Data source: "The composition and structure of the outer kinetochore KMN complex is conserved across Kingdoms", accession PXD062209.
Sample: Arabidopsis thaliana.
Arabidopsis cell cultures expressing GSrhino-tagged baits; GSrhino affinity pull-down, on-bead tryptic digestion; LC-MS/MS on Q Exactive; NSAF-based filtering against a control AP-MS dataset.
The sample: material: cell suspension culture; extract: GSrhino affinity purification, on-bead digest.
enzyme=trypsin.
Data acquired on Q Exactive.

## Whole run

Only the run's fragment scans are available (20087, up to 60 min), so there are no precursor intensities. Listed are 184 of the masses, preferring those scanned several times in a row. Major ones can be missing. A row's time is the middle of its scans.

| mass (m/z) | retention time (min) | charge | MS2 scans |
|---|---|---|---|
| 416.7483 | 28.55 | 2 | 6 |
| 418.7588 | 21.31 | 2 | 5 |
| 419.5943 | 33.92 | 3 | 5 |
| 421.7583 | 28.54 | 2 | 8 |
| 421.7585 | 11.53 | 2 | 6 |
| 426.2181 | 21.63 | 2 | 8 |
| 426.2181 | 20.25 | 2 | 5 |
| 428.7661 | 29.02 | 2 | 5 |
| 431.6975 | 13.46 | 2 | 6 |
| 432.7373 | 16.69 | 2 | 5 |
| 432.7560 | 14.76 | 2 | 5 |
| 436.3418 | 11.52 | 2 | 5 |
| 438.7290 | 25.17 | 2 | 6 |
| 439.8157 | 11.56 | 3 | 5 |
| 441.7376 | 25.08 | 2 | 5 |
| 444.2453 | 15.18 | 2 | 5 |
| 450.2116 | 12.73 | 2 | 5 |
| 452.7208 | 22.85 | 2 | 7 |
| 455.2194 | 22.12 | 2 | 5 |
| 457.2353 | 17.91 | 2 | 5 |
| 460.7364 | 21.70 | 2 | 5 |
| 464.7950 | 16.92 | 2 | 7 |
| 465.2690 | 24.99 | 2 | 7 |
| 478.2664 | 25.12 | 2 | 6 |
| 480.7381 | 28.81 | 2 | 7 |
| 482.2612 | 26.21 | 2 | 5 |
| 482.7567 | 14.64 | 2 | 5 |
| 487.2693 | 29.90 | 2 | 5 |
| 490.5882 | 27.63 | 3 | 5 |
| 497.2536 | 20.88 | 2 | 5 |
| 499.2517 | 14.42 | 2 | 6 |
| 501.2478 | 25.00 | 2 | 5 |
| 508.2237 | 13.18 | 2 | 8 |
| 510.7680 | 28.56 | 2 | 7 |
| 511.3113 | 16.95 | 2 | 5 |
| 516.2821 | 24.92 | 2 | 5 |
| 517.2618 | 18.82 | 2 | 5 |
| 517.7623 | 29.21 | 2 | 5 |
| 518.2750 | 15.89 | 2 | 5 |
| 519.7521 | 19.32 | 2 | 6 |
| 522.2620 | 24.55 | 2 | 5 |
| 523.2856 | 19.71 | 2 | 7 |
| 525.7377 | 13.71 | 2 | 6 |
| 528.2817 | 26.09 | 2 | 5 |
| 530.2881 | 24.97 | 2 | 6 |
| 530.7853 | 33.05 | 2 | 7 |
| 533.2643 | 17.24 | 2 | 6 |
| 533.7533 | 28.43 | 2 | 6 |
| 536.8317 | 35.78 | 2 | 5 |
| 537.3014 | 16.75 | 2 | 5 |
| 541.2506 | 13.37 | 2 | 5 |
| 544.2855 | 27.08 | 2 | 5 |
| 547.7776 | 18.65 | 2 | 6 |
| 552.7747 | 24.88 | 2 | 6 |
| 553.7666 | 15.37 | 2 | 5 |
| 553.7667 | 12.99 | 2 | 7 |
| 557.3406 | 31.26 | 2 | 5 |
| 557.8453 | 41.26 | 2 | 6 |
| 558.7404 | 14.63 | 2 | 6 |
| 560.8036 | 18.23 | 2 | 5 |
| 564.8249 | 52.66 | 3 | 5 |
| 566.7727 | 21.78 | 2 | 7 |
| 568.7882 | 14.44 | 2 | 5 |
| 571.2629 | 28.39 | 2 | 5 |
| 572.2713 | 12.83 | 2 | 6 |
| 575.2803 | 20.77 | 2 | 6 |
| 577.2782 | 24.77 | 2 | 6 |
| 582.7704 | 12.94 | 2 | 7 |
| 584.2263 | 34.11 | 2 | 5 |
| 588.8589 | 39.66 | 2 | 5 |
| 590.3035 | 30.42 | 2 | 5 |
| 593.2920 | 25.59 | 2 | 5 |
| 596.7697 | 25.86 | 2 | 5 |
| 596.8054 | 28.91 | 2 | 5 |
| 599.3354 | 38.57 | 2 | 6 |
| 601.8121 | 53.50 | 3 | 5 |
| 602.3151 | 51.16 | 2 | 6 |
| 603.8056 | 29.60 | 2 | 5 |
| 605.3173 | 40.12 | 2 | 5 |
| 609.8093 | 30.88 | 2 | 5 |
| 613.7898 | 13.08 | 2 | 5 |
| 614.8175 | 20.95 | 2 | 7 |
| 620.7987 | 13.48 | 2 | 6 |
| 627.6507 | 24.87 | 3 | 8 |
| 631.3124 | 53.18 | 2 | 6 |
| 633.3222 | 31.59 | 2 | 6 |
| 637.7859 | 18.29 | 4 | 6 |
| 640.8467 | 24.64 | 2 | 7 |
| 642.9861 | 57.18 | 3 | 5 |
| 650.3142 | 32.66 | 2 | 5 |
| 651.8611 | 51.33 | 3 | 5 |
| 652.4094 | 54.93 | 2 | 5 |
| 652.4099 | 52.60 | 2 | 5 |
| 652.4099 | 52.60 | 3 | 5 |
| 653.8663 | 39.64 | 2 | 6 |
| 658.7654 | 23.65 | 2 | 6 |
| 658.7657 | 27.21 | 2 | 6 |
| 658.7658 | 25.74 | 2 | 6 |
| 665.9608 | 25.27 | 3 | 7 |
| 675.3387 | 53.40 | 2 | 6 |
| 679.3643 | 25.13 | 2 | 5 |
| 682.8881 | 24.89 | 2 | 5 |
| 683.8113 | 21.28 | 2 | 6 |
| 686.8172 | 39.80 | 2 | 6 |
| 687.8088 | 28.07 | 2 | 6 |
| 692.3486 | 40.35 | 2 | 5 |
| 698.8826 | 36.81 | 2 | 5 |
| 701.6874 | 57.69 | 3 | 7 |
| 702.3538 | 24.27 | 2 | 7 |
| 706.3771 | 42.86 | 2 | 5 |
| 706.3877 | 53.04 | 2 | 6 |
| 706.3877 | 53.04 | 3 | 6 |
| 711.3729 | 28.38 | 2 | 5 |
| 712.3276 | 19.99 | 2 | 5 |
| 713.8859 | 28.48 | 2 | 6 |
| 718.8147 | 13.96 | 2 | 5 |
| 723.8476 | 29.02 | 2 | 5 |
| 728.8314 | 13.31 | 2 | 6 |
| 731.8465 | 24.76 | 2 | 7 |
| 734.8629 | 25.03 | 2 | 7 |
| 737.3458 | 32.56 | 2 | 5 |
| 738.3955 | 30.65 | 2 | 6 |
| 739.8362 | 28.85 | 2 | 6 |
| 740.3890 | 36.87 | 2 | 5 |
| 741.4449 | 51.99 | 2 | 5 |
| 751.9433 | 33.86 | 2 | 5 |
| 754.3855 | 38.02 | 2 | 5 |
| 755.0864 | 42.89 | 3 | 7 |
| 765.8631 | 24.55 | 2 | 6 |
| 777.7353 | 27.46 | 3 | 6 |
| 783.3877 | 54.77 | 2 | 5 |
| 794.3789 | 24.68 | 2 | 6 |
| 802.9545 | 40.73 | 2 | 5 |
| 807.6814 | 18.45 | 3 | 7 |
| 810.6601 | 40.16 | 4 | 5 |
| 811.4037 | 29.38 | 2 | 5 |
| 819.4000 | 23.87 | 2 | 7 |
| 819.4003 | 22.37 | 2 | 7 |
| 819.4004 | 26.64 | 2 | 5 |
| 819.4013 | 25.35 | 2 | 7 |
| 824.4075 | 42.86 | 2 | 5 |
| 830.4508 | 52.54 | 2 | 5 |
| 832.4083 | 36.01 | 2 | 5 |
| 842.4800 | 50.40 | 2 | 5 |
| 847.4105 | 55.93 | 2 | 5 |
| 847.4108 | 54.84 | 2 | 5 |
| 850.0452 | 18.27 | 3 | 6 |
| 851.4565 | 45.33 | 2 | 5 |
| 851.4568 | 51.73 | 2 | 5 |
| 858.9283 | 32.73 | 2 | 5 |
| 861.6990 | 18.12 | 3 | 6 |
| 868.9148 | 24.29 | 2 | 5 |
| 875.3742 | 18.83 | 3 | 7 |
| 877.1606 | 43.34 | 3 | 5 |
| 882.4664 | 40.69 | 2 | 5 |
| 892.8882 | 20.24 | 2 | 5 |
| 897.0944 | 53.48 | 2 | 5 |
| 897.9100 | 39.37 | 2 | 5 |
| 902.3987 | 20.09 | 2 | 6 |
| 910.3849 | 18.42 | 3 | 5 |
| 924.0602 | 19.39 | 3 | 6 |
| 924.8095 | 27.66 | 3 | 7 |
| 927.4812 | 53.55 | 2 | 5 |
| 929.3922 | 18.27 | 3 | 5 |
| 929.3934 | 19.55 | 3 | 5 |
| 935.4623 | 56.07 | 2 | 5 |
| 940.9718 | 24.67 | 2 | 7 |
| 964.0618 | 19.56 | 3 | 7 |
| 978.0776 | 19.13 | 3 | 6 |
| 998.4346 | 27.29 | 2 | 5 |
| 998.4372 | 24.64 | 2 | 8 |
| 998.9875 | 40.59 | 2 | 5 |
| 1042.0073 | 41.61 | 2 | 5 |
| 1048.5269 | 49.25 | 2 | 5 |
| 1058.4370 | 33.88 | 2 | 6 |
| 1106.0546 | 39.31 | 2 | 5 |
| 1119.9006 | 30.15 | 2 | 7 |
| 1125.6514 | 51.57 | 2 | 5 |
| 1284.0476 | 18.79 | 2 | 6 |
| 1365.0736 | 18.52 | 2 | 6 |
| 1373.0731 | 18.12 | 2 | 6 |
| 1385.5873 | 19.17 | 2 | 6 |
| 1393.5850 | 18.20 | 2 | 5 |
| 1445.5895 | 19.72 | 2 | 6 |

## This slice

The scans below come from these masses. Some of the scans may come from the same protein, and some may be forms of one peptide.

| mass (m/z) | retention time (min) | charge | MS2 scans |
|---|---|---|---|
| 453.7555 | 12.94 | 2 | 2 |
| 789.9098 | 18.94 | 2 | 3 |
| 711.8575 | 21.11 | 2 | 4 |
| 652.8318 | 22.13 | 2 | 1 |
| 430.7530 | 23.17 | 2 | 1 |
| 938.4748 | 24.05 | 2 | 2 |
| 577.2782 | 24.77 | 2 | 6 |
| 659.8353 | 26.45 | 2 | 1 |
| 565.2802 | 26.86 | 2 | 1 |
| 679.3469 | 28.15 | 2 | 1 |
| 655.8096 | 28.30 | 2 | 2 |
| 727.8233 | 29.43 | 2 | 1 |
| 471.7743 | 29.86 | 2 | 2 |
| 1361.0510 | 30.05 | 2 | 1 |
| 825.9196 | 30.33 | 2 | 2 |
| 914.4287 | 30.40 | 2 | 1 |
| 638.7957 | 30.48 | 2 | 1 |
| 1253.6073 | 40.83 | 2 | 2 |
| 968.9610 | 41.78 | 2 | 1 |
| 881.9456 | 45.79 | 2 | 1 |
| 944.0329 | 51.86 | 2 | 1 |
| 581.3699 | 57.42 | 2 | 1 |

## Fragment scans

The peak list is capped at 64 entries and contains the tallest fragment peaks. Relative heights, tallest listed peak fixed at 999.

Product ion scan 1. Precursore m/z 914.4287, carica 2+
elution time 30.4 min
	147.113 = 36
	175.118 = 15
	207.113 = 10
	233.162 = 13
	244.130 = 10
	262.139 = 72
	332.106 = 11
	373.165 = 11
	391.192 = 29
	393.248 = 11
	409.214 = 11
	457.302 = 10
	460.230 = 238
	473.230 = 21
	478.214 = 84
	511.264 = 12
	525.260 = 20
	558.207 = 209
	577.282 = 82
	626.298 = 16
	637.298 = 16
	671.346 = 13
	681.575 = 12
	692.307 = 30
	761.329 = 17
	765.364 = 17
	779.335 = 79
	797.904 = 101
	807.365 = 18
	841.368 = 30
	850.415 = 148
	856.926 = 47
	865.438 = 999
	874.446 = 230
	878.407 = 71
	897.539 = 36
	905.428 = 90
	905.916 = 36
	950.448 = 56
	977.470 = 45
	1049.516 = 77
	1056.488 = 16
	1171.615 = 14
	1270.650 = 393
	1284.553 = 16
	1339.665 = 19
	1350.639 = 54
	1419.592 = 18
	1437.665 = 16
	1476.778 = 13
Hits:
- YARS[Phospho]PPVVVSDVSEDK | 0.95
Protein: E3 ubiquitin ligase PQT3-like (At5g47430, B9DFV2)
Ion assignments: 147.11 -> y1; 262.14 -> y2; 478.21 -> y4; 577.28 -> y5; 692.31 -> y6; 779.34 -> y7; 878.41 -> y8; 977.47 -> y9; 1270.65 -> y12; 558.21 -> b4; 950.45 -> b8; 1049.52 -> b9; 525.26 -> b9++; 626.30 -> b11++; 1350.64 -> b12; 1437.67 -> b13; 841.37 -> b15++; 244.13 -> y2-H2O; 373.17 -> y3-H2O; 761.33 -> y7-H2O; 1339.67 -> y13-H3PO4; 460.23 -> b4-H3PO4; 207.11 -> a2; 865.44 -> prec-H3PO4++; 905.43 -> prec-H2O++; 905.92 -> prec-NH3++; 332.11 -> int(SED); 393.25 -> int(PPVV)

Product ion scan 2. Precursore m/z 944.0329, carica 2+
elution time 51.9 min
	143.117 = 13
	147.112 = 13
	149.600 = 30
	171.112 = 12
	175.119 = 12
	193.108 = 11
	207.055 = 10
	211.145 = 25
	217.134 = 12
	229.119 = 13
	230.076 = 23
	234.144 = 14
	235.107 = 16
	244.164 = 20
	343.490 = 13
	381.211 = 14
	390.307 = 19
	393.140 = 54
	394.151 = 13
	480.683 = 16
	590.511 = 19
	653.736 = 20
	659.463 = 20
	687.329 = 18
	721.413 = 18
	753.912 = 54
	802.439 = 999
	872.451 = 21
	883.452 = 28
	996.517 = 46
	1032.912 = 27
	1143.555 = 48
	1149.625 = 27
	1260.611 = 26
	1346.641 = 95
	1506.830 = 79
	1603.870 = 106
Hits:
- GLLPPLFEEAVLNLFSK | 0.99
Protein: Conserved oligomeric Golgi complex subunit 8 (COG8, Q84K25)
Ion assignments: 147.11 -> y1; 234.14 -> y2; 381.21 -> y3; 753.91 -> y13++; 1603.87 -> y14; 802.44 -> y14++; 171.11 -> b2; 143.12 -> a2; 211.15 -> int(LP); 235.11 -> int(FS); 687.33 -> int(PLFEEA)

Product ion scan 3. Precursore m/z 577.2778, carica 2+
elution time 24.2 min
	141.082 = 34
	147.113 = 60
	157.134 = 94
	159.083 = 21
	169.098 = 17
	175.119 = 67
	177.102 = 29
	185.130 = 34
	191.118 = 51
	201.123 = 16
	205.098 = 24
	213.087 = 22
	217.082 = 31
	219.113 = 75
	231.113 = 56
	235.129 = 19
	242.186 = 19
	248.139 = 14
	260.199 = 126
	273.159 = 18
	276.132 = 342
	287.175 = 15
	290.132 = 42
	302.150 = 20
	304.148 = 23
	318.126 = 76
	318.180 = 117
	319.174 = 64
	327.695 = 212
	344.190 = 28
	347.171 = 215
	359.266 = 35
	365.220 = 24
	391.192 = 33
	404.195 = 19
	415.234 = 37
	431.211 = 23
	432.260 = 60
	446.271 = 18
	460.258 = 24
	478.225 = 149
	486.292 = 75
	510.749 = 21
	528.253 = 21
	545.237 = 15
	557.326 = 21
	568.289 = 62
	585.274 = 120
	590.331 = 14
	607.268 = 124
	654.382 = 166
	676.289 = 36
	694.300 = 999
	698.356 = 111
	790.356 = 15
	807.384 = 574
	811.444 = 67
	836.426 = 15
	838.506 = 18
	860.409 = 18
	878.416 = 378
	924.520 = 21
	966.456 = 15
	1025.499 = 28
Hits: none found

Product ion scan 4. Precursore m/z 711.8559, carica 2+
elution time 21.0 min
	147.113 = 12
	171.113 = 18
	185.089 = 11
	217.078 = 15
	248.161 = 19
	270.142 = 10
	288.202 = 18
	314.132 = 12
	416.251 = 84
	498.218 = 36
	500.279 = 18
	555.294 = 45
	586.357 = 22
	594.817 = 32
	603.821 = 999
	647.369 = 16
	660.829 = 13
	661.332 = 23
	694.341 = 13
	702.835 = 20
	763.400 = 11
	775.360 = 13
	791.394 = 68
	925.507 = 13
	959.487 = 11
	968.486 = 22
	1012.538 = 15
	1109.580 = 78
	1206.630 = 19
Hits:
- SEPPSSEPPVPATK | 0.99
Protein: E3 ubiquitin ligase PQT3-like (At5g47430, B9DFV2)
Ion assignments: 147.11 -> y1; 248.16 -> y2; 416.25 -> y4; 925.51 -> y9; 1012.54 -> y10; 1109.58 -> y11; 555.29 -> y11++; 1206.63 -> y12; 603.82 -> y12++; 217.08 -> b2; 314.13 -> b3; 498.22 -> b5; 594.82 -> y12-H2O++

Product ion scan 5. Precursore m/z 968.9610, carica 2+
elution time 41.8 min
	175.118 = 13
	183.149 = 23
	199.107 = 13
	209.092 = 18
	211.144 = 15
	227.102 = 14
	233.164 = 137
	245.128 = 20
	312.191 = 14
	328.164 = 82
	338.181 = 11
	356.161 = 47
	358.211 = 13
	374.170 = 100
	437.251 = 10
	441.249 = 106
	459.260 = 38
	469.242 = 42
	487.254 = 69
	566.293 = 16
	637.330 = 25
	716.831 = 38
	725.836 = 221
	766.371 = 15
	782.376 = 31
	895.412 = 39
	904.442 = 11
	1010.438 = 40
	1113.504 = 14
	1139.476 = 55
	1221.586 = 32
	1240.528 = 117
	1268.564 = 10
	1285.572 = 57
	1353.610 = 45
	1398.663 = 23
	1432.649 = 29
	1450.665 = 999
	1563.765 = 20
Hits:
- EPFIPLTEDEEAEVYR | 0.99
Protein: Ubiquitin-like-specific protease ESD4 (ESD4, Q94F30)
Ion assignments: 175.12 -> y1; 338.18 -> y2; 437.25 -> y3; 566.29 -> y4; 637.33 -> y5; 766.37 -> y6; 895.41 -> y7; 1010.44 -> y8; 1139.48 -> y9; 1240.53 -> y10; 1353.61 -> y11; 1450.67 -> y12; 725.84 -> y12++; 782.38 -> y13++; 904.44 -> y15++; 227.10 -> b2; 374.17 -> b3; 487.25 -> b4; 1432.65 -> y12-H2O; 716.83 -> y12-H2O++; 209.09 -> b2-H2O; 356.16 -> b3-H2O; 469.24 -> b4-H2O; 199.11 -> a2; 459.26 -> a4; 183.15 -> int(IP-CO); 211.14 -> int(IP); 245.13 -> int(PF); 312.19 -> int(PLT); 358.21 -> int(PFI)

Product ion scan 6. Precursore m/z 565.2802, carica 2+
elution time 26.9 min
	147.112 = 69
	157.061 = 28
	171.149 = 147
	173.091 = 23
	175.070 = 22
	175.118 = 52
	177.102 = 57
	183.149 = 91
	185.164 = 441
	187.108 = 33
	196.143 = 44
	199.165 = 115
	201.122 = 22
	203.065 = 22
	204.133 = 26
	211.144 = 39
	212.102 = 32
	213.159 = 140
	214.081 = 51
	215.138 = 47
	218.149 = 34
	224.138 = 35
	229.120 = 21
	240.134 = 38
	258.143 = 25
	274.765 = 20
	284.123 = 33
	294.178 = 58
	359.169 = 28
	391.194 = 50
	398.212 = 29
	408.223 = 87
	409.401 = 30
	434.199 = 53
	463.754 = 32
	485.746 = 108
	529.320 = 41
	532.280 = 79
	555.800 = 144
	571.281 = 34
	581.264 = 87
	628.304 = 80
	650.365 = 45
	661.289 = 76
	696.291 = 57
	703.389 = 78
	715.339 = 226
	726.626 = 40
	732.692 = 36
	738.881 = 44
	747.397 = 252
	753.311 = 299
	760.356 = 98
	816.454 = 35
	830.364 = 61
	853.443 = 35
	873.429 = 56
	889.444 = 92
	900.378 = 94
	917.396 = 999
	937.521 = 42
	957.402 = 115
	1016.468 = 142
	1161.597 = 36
Hits:
- LVSDSGYNFK | 0.99
Protein: Ubiquitin-like-specific protease ESD4 (ESD4, Q94F30)
Ion assignments: 147.11 -> y1; 294.18 -> y2; 408.22 -> y3; 571.28 -> y4; 628.30 -> y5; 715.34 -> y6; 830.36 -> y7; 917.40 -> y8; 1016.47 -> y9; 213.16 -> b2; 391.19 -> y3-NH3; 900.38 -> y8-NH3; 185.16 -> a2; 187.11 -> int(VS); 203.07 -> int(SD)
Probably mixed in: SSGFGDFGSDR (2+, m/z 566.24): 175.07 -> b2; 175.12 -> y1; 434.20 -> y4; 581.26 -> y5; 696.29 -> y6; 753.31 -> y7; 957.40 -> y9

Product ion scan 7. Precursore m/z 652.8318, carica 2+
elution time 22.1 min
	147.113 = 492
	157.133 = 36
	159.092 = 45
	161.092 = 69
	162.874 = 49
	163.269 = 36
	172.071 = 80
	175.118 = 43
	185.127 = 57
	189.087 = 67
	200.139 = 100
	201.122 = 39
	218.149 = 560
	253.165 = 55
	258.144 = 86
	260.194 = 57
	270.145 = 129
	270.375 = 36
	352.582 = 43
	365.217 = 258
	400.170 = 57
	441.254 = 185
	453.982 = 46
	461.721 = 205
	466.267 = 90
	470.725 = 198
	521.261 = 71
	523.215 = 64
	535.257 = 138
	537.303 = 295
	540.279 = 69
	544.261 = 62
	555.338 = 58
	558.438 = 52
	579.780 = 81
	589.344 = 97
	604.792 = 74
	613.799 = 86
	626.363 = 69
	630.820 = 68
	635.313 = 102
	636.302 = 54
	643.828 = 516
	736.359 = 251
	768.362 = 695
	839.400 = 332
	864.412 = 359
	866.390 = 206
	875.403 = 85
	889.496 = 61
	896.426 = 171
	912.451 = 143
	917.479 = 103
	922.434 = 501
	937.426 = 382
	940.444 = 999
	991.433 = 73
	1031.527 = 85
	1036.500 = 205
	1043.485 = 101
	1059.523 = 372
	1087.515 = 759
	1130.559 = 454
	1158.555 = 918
Hits:
- GNLRPDDATFAK | 0.99
Protein: Uncharacterized protein T1G12.19 (T1G12.19, Q9CA03)
Ion assignments: 147.11 -> y1; 218.15 -> y2; 365.22 -> y3; 466.27 -> y4; 537.30 -> y5; 864.41 -> y8; 172.07 -> b2; 441.25 -> b4; 768.36 -> b7; 839.40 -> b8; 940.44 -> b9; 470.73 -> b9++; 1087.52 -> b10; 544.26 -> b10++; 1158.56 -> b11; 579.78 -> b11++; 200.14 -> y2-H2O; 201.12 -> y2-NH3; 636.30 -> b6-NH3; 922.43 -> b9-H2O; 461.72 -> b9-H2O++; 535.26 -> b10-H2O++; 912.45 -> a9; 1059.52 -> a10; 1130.56 -> a11; 643.83 -> prec-H2O++
Probably mixed in: LRNEISGFNQK (2+, m/z 653.35): 626.36 -> b5; 917.48 -> b8; 1031.53 -> b9; 1036.50 -> y9

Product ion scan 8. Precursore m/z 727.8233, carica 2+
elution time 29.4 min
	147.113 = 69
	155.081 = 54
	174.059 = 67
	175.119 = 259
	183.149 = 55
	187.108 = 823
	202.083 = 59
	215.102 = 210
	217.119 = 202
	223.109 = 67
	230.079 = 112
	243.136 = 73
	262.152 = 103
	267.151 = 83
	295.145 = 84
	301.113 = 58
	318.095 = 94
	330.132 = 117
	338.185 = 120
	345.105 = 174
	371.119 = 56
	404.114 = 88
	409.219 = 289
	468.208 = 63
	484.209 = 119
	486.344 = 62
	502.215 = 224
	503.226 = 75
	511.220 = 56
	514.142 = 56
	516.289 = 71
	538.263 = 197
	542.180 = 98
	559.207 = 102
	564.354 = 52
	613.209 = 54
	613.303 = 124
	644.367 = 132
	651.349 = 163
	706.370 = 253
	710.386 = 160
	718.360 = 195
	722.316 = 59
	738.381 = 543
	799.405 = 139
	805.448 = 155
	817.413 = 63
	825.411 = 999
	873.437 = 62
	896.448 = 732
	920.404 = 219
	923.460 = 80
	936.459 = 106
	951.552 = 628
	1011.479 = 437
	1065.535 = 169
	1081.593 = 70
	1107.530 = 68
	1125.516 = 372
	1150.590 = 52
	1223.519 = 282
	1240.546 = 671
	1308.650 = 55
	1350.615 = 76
Hits:
- DVDNDASSLEAYR | 0.99
Protein: Ubiquitin-like-specific protease ESD4 (ESD4, Q94F30)
Ion assignments: 175.12 -> y1; 338.19 -> y2; 409.22 -> y3; 538.26 -> y4; 651.35 -> y5; 738.38 -> y6; 825.41 -> y7; 896.45 -> y8; 1011.48 -> y9; 1125.52 -> y10; 1240.55 -> y11; 215.10 -> b2; 330.13 -> b3; 559.21 -> b5; 1223.52 -> y11-NH3; 542.18 -> b5-NH3; 613.21 -> b6-NH3; 187.11 -> a2; 202.08 -> int(DN-CO); 230.08 -> int(DN); 243.14 -> int(LE); 301.11 -> int(NDA); 345.11 -> int(DND)

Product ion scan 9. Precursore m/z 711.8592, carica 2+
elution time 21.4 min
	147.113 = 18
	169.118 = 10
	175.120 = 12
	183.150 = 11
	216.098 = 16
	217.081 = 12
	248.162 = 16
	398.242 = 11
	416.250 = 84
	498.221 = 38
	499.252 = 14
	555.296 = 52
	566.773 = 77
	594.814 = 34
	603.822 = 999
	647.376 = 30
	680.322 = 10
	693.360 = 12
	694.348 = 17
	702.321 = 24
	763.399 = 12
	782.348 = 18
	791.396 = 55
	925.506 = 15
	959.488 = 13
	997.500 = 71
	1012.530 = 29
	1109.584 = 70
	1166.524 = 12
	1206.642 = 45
Same precursor as scan 4 and at about the same time. Shared peaks include scan 4's y2, y4, y9, y10, y11, y11++, y12 and y12++.
Hits:
- SEPPSSEPPVPATK | 0.99
Protein: E3 ubiquitin ligase PQT3-like (At5g47430, B9DFV2)
Ion assignments: 147.11 -> y1; 248.16 -> y2; 416.25 -> y4; 925.51 -> y9; 1012.53 -> y10; 1109.58 -> y11; 555.30 -> y11++; 1206.64 -> y12; 603.82 -> y12++; 217.08 -> b2; 498.22 -> b5; 398.24 -> y4-H2O; 594.81 -> y12-H2O++

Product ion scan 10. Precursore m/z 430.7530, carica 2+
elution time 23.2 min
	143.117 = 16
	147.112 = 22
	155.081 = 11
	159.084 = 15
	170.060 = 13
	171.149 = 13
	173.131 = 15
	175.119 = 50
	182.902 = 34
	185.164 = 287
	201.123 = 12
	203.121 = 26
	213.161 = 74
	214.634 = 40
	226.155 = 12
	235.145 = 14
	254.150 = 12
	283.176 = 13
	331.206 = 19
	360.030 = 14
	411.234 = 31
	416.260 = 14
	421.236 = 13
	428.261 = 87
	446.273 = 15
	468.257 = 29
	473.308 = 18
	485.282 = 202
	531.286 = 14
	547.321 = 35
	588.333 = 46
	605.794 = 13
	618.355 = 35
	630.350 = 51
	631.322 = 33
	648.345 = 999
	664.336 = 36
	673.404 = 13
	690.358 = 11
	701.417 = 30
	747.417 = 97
Hits:
- LVYGPGVR | 0.98
Protein: Polyketide cyclase / dehydrase and lipid transport protein (DL4860W, F4JP95)
Ion assignments: 175.12 -> y1; 331.21 -> y3; 428.26 -> y4; 214.63 -> y4++; 485.28 -> y5; 648.35 -> y6; 747.42 -> y7; 213.16 -> b2; 411.23 -> y4-NH3; 468.26 -> y5-NH3; 631.32 -> y6-NH3; 185.16 -> a2; 155.08 -> int(GP); 254.15 -> int(PGV)

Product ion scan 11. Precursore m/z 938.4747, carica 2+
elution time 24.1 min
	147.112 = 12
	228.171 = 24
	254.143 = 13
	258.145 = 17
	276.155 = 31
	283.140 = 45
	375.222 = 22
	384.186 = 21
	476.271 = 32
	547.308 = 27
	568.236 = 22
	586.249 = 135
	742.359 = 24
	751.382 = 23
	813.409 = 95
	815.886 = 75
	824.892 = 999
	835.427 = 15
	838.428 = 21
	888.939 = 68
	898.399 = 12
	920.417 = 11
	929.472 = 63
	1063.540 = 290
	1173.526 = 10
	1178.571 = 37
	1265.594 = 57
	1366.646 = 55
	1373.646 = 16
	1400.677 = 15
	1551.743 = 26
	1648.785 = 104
Hits:
- VKPGQTSDPQSGFATVEK | 0.99
Protein: SART-1 family protein DOT2 (DOT2, Q9LFE0)
Ion assignments: 147.11 -> y1; 276.16 -> y2; 375.22 -> y3; 476.27 -> y4; 547.31 -> y5; 838.43 -> y8; 1063.54 -> y10; 1178.57 -> y11; 1265.59 -> y12; 1366.65 -> y13; 1648.79 -> y16; 824.89 -> y16++; 888.94 -> y17++; 228.17 -> b2; 813.41 -> b8; 1400.68 -> b14; 258.15 -> y2-H2O; 815.89 -> y16-H2O++; 742.36 -> b15-H2O++; 929.47 -> prec-H2O++; 283.14 -> int(PGQ); 384.19 -> int(PGQT); 586.25 -> int(PGQTSD)

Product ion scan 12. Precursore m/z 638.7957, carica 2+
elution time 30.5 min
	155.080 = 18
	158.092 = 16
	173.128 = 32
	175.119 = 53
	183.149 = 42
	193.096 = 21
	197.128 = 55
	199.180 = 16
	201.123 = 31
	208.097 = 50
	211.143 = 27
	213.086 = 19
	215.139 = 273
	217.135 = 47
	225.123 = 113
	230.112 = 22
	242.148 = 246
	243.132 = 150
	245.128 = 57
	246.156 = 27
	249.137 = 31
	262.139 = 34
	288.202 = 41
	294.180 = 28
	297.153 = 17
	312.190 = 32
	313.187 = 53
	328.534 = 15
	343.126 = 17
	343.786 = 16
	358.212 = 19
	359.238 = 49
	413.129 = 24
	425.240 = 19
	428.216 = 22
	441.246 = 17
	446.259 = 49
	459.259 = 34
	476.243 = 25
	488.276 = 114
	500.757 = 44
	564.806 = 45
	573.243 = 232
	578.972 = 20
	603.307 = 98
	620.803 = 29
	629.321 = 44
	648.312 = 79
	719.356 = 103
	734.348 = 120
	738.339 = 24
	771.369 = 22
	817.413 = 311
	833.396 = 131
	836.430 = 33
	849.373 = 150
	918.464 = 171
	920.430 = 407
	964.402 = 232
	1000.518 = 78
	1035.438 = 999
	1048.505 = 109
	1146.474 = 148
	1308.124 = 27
Hits:
- LQADDMDELAR | 0.99
Protein: Ferredoxin--nitrite reductase, chloroplastic (NIR1, Q39161)
Ion assignments: 175.12 -> y1; 246.16 -> y2; 359.24 -> y3; 488.28 -> y4; 603.31 -> y5; 734.35 -> y6; 849.37 -> y7; 964.40 -> y8; 1035.44 -> y9; 242.15 -> b2; 313.19 -> b3; 428.22 -> b4; 158.09 -> y1-NH3; 1146.47 -> y10-NH3; 573.24 -> y10-H2O++; 225.12 -> b2-NH3; 215.14 -> int(EL-CO); 243.13 -> int(EL)

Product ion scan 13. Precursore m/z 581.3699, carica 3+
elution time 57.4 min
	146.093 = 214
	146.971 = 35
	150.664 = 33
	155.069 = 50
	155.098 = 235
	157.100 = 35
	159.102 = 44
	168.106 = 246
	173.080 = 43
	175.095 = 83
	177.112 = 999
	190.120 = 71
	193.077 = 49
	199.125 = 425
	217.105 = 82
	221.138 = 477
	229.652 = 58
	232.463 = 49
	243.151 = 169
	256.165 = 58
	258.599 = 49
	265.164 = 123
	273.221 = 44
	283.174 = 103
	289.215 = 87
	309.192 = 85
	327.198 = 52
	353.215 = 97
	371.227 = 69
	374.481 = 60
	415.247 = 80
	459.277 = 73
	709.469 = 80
Hits: no reliable match

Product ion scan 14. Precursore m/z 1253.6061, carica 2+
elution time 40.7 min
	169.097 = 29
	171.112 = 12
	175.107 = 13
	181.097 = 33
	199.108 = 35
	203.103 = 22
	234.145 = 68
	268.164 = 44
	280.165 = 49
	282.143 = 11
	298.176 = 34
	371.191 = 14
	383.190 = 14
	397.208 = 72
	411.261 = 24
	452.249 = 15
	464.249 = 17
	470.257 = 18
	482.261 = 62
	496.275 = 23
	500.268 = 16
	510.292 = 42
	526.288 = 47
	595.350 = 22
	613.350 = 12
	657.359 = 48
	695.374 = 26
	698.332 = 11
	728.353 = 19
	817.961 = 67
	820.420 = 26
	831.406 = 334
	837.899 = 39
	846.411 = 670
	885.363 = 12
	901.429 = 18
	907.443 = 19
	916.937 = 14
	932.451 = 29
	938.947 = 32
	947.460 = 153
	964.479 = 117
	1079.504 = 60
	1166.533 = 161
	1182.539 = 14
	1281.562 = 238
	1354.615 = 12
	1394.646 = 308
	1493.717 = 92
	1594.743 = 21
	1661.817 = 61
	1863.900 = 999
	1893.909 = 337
Hits: unknown

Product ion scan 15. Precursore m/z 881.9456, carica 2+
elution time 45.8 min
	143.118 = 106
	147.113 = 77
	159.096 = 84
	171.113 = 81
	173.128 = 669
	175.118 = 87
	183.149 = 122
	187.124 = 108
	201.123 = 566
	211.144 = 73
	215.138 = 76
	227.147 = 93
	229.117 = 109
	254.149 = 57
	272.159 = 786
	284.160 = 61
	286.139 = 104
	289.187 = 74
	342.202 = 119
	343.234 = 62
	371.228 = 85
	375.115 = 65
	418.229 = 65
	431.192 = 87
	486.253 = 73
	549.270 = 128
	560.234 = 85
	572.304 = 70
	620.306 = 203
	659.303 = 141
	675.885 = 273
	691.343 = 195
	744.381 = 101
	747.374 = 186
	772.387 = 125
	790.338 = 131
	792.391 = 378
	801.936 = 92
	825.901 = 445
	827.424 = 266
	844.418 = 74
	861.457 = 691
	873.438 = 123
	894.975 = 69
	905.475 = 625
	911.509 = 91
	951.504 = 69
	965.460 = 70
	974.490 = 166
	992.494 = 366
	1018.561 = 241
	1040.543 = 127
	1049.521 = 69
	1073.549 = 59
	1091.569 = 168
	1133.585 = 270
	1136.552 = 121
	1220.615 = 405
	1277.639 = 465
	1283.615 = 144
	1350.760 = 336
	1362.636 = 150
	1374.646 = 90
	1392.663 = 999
Hits:
- SIAVDGSDILTAAMEAAK | 0.99
Protein: hypothetical protein (AXX17_At3g44060, A0A178VIM7)
Ion assignments: 147.11 -> y1; 289.19 -> y3; 418.23 -> y4; 549.27 -> y5; 620.31 -> y6; 691.34 -> y7; 792.39 -> y8; 905.48 -> y9; 1018.56 -> y10; 1133.59 -> y11; 1220.62 -> y12; 1277.64 -> y13; 1392.66 -> y14; 201.12 -> b2; 272.16 -> b3; 371.23 -> b4; 486.25 -> b5; 1374.65 -> y14-H2O; 254.15 -> b3-H2O; 173.13 -> a2; 343.23 -> a4; 873.44 -> prec-NH3++; 143.12 -> int(AV-CO); 171.11 -> int(AV); 215.14 -> int(LT); 229.12 -> int(DI); 286.14 -> int(AVD); 342.20 -> int(DIL); 375.12 -> int(DGSD)

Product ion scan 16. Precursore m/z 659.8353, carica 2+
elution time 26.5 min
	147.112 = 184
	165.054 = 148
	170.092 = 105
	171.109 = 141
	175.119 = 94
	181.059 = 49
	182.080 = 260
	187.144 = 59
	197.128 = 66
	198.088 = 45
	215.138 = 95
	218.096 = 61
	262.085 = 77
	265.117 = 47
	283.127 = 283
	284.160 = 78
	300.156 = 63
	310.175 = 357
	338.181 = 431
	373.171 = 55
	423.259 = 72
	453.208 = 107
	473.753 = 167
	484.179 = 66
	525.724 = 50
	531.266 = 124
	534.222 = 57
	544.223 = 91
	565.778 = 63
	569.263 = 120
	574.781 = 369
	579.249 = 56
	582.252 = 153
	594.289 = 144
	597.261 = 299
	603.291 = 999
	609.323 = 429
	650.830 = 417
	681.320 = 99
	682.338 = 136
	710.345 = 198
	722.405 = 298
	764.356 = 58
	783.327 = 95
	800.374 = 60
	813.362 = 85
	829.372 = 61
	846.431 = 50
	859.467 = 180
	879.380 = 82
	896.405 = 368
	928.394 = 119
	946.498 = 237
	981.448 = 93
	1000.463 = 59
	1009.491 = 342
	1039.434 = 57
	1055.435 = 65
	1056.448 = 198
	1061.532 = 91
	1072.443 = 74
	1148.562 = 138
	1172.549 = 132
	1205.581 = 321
Hits:
- IGSDSHIGEIYK | 0.99
Protein: Ferredoxin--nitrite reductase, chloroplastic (NIR1, Q39161)
Ion assignments: 147.11 -> y1; 310.18 -> y2; 423.26 -> y3; 609.32 -> y5; 722.41 -> y6; 859.47 -> y7; 946.50 -> y8; 473.75 -> y8++; 1061.53 -> y9; 531.27 -> y9++; 1148.56 -> y10; 574.78 -> y10++; 1205.58 -> y11; 603.29 -> y11++; 373.17 -> b4; 597.26 -> b6; 710.35 -> b7; 896.41 -> b9; 1009.49 -> b10; 1172.55 -> b11; 565.78 -> y10-H2O++; 594.29 -> y11-H2O++; 579.25 -> b6-H2O; 569.26 -> a6; 650.83 -> prec-H2O++; 300.16 -> int(IGE); 338.18 -> int(SHI); 453.21 -> int(DSHI)

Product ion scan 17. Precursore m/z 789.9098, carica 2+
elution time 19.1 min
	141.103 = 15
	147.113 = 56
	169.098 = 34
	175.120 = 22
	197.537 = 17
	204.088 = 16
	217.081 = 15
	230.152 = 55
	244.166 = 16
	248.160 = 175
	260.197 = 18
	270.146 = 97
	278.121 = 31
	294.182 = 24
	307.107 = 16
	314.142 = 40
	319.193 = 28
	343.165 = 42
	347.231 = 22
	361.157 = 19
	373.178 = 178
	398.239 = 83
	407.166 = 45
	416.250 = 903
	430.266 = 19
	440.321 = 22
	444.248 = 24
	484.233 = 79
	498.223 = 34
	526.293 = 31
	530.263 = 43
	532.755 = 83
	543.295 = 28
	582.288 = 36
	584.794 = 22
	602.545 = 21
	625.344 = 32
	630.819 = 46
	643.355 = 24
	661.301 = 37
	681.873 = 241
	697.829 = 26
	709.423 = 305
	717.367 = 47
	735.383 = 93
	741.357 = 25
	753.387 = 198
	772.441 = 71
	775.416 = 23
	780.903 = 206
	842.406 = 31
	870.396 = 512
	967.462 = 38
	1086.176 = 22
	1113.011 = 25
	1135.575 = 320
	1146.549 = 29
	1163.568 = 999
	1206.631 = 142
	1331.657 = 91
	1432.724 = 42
Against scan 9, the neutral mass is about 156.10 Da heavier. Recurring here: scan 9's y1, y2, y4 and y12. Shifted by that mass: that scan's b2 to 373.18 (b3 here).
Hits:
- RSEPPSSEPPVPATK | 0.99
Protein: E3 ubiquitin ligase PQT3-like (At5g47430, B9DFV2)
Ion assignments: 147.11 -> y1; 248.16 -> y2; 319.19 -> y3; 416.25 -> y4; 709.42 -> y7; 1206.63 -> y12; 373.18 -> b3; 741.36 -> b7; 870.40 -> b8; 967.46 -> b9; 484.23 -> b9++; 532.76 -> b10++; 1163.57 -> b11; 582.29 -> b11++; 630.82 -> b12++; 1331.66 -> b13; 1432.72 -> b14; 230.15 -> y2-H2O; 398.24 -> y4-H2O; 1146.55 -> b11-NH3; 1135.58 -> a11; 780.90 -> prec-H2O++; 141.10 -> int(PA-CO); 169.10 -> int(PA); 217.08 -> int(SE); 270.15 -> int(PAT); 294.18 -> int(PPV); 498.22 -> int(PPSSE)

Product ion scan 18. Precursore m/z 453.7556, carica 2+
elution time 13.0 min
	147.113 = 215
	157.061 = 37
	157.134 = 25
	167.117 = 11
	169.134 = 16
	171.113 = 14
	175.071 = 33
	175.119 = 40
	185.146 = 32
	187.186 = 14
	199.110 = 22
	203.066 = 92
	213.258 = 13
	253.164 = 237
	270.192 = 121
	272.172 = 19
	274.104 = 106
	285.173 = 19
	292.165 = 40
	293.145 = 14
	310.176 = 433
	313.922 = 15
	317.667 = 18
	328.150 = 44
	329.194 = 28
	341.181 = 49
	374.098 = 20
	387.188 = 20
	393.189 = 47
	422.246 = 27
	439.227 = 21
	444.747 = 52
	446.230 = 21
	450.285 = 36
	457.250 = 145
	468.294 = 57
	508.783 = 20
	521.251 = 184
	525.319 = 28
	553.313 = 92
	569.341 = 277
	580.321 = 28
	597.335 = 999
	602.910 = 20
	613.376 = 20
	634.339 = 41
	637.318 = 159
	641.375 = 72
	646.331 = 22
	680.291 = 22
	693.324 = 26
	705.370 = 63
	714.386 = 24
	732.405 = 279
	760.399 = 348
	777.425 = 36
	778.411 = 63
Hits:
- LRPTEYK | 0.85
Protein: Large ribosomal subunit protein eL34y (RPL34B, Q9FE65)
Ion assignments: 147.11 -> y1; 310.18 -> y2; 637.32 -> y5; 270.19 -> b2; 468.29 -> b4; 597.34 -> b5; 760.40 -> b6; 292.17 -> y2-H2O; 253.16 -> b2-NH3; 450.29 -> b4-H2O; 569.34 -> a5; 732.41 -> a6; 444.75 -> prec-H2O++; 171.11 -> int(PT-CO); 199.11 -> int(PT); 328.15 -> int(PTE)

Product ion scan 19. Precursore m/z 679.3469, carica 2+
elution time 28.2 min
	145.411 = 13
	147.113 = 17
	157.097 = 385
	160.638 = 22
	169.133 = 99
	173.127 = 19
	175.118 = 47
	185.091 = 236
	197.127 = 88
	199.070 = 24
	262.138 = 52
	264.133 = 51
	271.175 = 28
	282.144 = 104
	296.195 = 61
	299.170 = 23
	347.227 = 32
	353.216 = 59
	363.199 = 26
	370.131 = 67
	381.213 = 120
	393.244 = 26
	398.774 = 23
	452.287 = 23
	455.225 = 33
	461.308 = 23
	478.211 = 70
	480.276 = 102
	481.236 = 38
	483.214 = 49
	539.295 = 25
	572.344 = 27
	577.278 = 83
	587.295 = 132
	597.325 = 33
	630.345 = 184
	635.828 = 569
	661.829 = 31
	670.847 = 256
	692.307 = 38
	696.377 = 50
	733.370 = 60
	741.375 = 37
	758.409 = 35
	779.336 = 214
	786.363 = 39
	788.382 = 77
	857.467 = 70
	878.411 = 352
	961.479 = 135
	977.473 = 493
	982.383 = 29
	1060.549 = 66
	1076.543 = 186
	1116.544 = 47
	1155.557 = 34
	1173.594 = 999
Compared with scan 1, the neutral mass is about 470.16 Da lighter. Shared peaks include that scan's y1, y2, y4, y5, y6, y7, y8 and y9. Moved by the same mass: scan 1's b8 to 480.28 (b5 here).
Hits:
- SPPVVVSDVSEDK | 0.99
Protein: E3 ubiquitin ligase PQT3-like (At5g47430, B9DFV2)
Ion assignments: 147.11 -> y1; 262.14 -> y2; 478.21 -> y4; 577.28 -> y5; 692.31 -> y6; 779.34 -> y7; 878.41 -> y8; 977.47 -> y9; 1076.54 -> y10; 1173.59 -> y11; 587.30 -> y11++; 635.83 -> y12++; 185.09 -> b2; 282.14 -> b3; 381.21 -> b4; 480.28 -> b5; 264.13 -> b3-H2O; 363.20 -> b4-H2O; 157.10 -> a2; 353.22 -> a4; 452.29 -> a5; 169.13 -> int(PV-CO); 197.13 -> int(PV); 296.20 -> int(PVV); 393.24 -> int(PPVV); 597.33 -> int(PVVVSD)

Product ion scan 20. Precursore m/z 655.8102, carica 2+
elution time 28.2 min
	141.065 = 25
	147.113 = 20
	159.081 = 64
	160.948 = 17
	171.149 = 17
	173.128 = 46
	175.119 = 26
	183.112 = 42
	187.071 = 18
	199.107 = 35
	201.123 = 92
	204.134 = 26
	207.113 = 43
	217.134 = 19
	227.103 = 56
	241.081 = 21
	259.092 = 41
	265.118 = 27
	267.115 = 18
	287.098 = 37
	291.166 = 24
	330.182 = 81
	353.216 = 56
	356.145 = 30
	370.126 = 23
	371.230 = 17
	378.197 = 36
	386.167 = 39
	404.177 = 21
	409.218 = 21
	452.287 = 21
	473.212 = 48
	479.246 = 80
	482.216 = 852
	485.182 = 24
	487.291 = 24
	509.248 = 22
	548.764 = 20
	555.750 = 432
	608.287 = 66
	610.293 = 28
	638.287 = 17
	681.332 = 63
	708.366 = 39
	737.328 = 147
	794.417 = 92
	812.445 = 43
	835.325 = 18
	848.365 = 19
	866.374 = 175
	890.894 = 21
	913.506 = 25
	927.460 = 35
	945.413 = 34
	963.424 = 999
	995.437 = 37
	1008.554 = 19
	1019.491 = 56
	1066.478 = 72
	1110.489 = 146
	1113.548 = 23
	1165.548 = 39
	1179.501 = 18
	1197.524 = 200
Hits:
- ISFPEEETSSGK | 0.99
Protein: E3 ubiquitin ligase PQT3-like (At5g47430, B9DFV2)
Ion assignments: 147.11 -> y1; 204.13 -> y2; 291.17 -> y3; 378.20 -> y4; 479.25 -> y5; 608.29 -> y6; 737.33 -> y7; 866.37 -> y8; 963.42 -> y9; 482.22 -> y9++; 1110.49 -> y10; 555.75 -> y10++; 1197.52 -> y11; 201.12 -> b2; 848.37 -> y8-H2O; 945.41 -> y9-H2O; 473.21 -> y9-H2O++; 183.11 -> b2-H2O; 330.18 -> b3-H2O; 173.13 -> a2; 199.11 -> int(PE-CO); 227.10 -> int(PE); 241.08 -> int(EE-H2O); 259.09 -> int(EE); 356.15 -> int(PEE)

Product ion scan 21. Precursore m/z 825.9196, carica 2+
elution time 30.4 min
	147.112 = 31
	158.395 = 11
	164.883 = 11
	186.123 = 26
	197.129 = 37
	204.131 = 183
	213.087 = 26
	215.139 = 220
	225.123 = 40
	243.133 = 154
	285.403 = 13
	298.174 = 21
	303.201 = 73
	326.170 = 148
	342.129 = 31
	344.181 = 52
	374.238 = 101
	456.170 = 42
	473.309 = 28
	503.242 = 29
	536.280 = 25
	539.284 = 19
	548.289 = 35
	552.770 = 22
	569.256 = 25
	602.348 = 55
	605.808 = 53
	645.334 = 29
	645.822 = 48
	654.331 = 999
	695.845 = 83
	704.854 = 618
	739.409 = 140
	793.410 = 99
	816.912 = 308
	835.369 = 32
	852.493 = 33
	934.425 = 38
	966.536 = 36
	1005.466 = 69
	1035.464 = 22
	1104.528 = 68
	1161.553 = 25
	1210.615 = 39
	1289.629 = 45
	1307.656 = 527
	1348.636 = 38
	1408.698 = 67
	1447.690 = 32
Hits:
- EITPDENIHEVAVGK | 0.99
Protein: SART-1 family protein DOT2 (DOT2, Q9LFE0)
Ion assignments: 147.11 -> y1; 204.13 -> y2; 303.20 -> y3; 374.24 -> y4; 473.31 -> y5; 602.35 -> y6; 739.41 -> y7; 852.49 -> y8; 966.54 -> y9; 548.29 -> y10++; 1210.62 -> y11; 605.81 -> y11++; 1307.66 -> y12; 654.33 -> y12++; 1408.70 -> y13; 704.85 -> y13++; 243.13 -> b2; 344.18 -> b3; 1348.64 -> b12; 1447.69 -> b13; 186.12 -> y2-H2O; 539.28 -> y10-H2O++; 1289.63 -> y12-H2O; 645.33 -> y12-H2O++; 645.82 -> y12-NH3++; 695.85 -> y13-H2O++; 225.12 -> b2-H2O; 326.17 -> b3-H2O; 215.14 -> a2; 816.91 -> prec-H2O++; 213.09 -> int(PD); 342.13 -> int(PDE); 456.17 -> int(PDEN); 569.26 -> int(PDENI)

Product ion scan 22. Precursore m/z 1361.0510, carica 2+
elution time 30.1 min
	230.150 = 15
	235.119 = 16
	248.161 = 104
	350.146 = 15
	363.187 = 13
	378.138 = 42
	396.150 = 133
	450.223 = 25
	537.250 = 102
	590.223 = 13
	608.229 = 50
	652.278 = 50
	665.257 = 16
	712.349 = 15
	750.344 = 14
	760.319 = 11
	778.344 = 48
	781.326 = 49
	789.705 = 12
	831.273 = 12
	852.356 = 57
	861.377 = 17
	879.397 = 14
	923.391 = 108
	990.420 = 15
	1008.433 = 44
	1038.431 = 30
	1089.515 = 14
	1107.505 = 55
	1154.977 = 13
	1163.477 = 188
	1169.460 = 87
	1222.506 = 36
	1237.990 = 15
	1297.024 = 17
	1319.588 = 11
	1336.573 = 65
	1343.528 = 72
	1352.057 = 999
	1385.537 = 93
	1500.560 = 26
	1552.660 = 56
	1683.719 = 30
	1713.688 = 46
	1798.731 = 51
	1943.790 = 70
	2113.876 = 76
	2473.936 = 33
Hits:
- EEHPDGLTEVNDTDMDAAEDSSDTK | 0.99
Protein: SART-1 family protein DOT2 (DOT2, Q9LFE0)
Ion assignments: 248.16 -> y2; 363.19 -> y3; 450.22 -> y4; 537.25 -> y5; 652.28 -> y6; 781.33 -> y7; 852.36 -> y8; 923.39 -> y9; 1038.43 -> y10; 1169.46 -> y11; 1385.54 -> y13; 1500.56 -> y14; 1713.69 -> y16; 1943.79 -> y18; 2113.88 -> y20; 1163.48 -> y22++; 396.15 -> b3; 608.23 -> b5; 665.26 -> b6; 778.34 -> b7; 879.40 -> b8; 1008.43 -> b9; 1107.51 -> b10; 1336.57 -> b12; 1552.66 -> b14; 1798.73 -> b16; 2473.94 -> b23; 230.15 -> y2-H2O; 1154.98 -> y22-NH3++; 378.14 -> b3-H2O; 590.22 -> b5-H2O; 760.32 -> b7-H2O; 861.38 -> b8-H2O; 990.42 -> b9-H2O; 750.34 -> a7; 1352.06 -> prec-H2O++; 235.12 -> int(HP); 350.15 -> int(HPD)

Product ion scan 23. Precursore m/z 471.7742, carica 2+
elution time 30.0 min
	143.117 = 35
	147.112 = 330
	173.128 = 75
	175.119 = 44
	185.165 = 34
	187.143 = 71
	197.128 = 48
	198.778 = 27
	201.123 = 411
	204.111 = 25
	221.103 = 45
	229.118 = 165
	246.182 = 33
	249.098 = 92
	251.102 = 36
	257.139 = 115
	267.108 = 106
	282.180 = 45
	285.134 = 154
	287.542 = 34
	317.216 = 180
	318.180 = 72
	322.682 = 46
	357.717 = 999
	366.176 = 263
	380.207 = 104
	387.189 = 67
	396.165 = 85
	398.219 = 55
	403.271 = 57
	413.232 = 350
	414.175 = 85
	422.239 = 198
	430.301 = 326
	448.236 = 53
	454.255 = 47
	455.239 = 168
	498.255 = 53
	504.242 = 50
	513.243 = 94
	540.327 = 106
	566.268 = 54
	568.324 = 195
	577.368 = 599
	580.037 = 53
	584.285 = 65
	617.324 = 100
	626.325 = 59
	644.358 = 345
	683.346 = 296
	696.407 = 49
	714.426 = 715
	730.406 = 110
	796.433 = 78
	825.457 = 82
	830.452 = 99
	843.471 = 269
Hits:
- VEHFLGIK | 0.99
Protein: SART-1 family protein DOT2 (DOT2, Q9LFE0)
Ion assignments: 147.11 -> y1; 317.22 -> y3; 430.30 -> y4; 577.37 -> y5; 714.43 -> y6; 357.72 -> y6++; 843.47 -> y7; 422.24 -> y7++; 229.12 -> b2; 366.18 -> b3; 513.24 -> b4; 626.33 -> b5; 683.35 -> b6; 796.43 -> b7; 825.46 -> y7-H2O; 413.23 -> y7-H2O++; 201.12 -> a2; 249.10 -> int(EH-H2O); 257.14 -> int(HF-CO); 267.11 -> int(EH); 285.13 -> int(HF); 318.18 -> int(FLG); 396.17 -> int(EHF-H2O); 398.22 -> int(HFL); 414.18 -> int(EHF); 455.24 -> int(HFLG)

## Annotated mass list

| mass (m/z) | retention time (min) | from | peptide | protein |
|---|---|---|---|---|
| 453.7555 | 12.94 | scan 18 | LRPTEYK | RPL34B |
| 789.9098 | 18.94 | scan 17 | RSEPPSSEPPVPATK | At5g47430 |
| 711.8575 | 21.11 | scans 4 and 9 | SEPPSSEPPVPATK | At5g47430 |
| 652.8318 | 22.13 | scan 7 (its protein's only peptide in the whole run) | GNLRPDDATFAK | T1G12.19 (rests on one peptide) |
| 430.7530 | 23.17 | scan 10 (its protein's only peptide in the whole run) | LVYGPGVR | Polyketide cyclase / dehydrase and lipid transport protein (F4JP95) (rests on one peptide) |
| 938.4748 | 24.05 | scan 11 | VKPGQTSDPQSGFATVEK | DOT2 |
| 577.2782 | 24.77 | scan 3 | unknown | - |
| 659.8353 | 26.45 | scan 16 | IGSDSHIGEIYK | NIR1 |
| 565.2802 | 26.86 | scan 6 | LVSDSGYNFK | ESD4 |
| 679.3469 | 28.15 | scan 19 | SPPVVVSDVSEDK | At5g47430 |
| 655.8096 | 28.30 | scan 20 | ISFPEEETSSGK | At5g47430 |
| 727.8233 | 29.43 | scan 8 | DVDNDASSLEAYR | ESD4 |
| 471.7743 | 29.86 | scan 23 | VEHFLGIK | DOT2 |
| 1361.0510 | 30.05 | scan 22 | EEHPDGLTEVNDTDMDAAEDSSDTK | DOT2 |
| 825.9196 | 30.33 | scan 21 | EITPDENIHEVAVGK | DOT2 |
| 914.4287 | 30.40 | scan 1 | YARS[Phospho]PPVVVSDVSEDK | At5g47430 |
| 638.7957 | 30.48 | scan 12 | LQADDMDELAR | NIR1 |
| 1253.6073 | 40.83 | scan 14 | unknown | - |
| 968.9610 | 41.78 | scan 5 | EPFIPLTEDEEAEVYR | ESD4 |
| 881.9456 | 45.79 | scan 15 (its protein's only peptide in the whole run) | SIAVDGSDILTAAMEAAK | hypothetical protein (A0A178VIM7) (rests on one peptide) |
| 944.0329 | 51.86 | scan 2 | GLLPPLFEEAVLNLFSK | COG8 |
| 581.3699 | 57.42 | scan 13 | unknown | - |

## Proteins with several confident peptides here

- Scans 1, 4, 9, 17, 19 and 20: 5 peptides of E3 ubiquitin ligase PQT3-like (At5g47430, B9DFV2). These scans cover residues 764-778, 793-804 and 863-878 of its 892 residues.
- Scans 5, 6 and 8: 3 peptides of Ubiquitin-like-specific protease ESD4 (ESD4, Q94F30). These scans cover residues 195-207, 254-269 and 341-350 of its 489 residues.
- Scans 11, 21, 22 and 23: 4 peptides of SART-1 family protein DOT2 (DOT2, Q9LFE0). These scans cover residues 586-625, 764-781 and 796-803 of its 820 residues.
- Scans 12 and 16: 2 peptides of Ferredoxin--nitrite reductase, chloroplastic (NIR1, Q39161). These scans cover residues 399-409 and 543-554 of its 586 residues.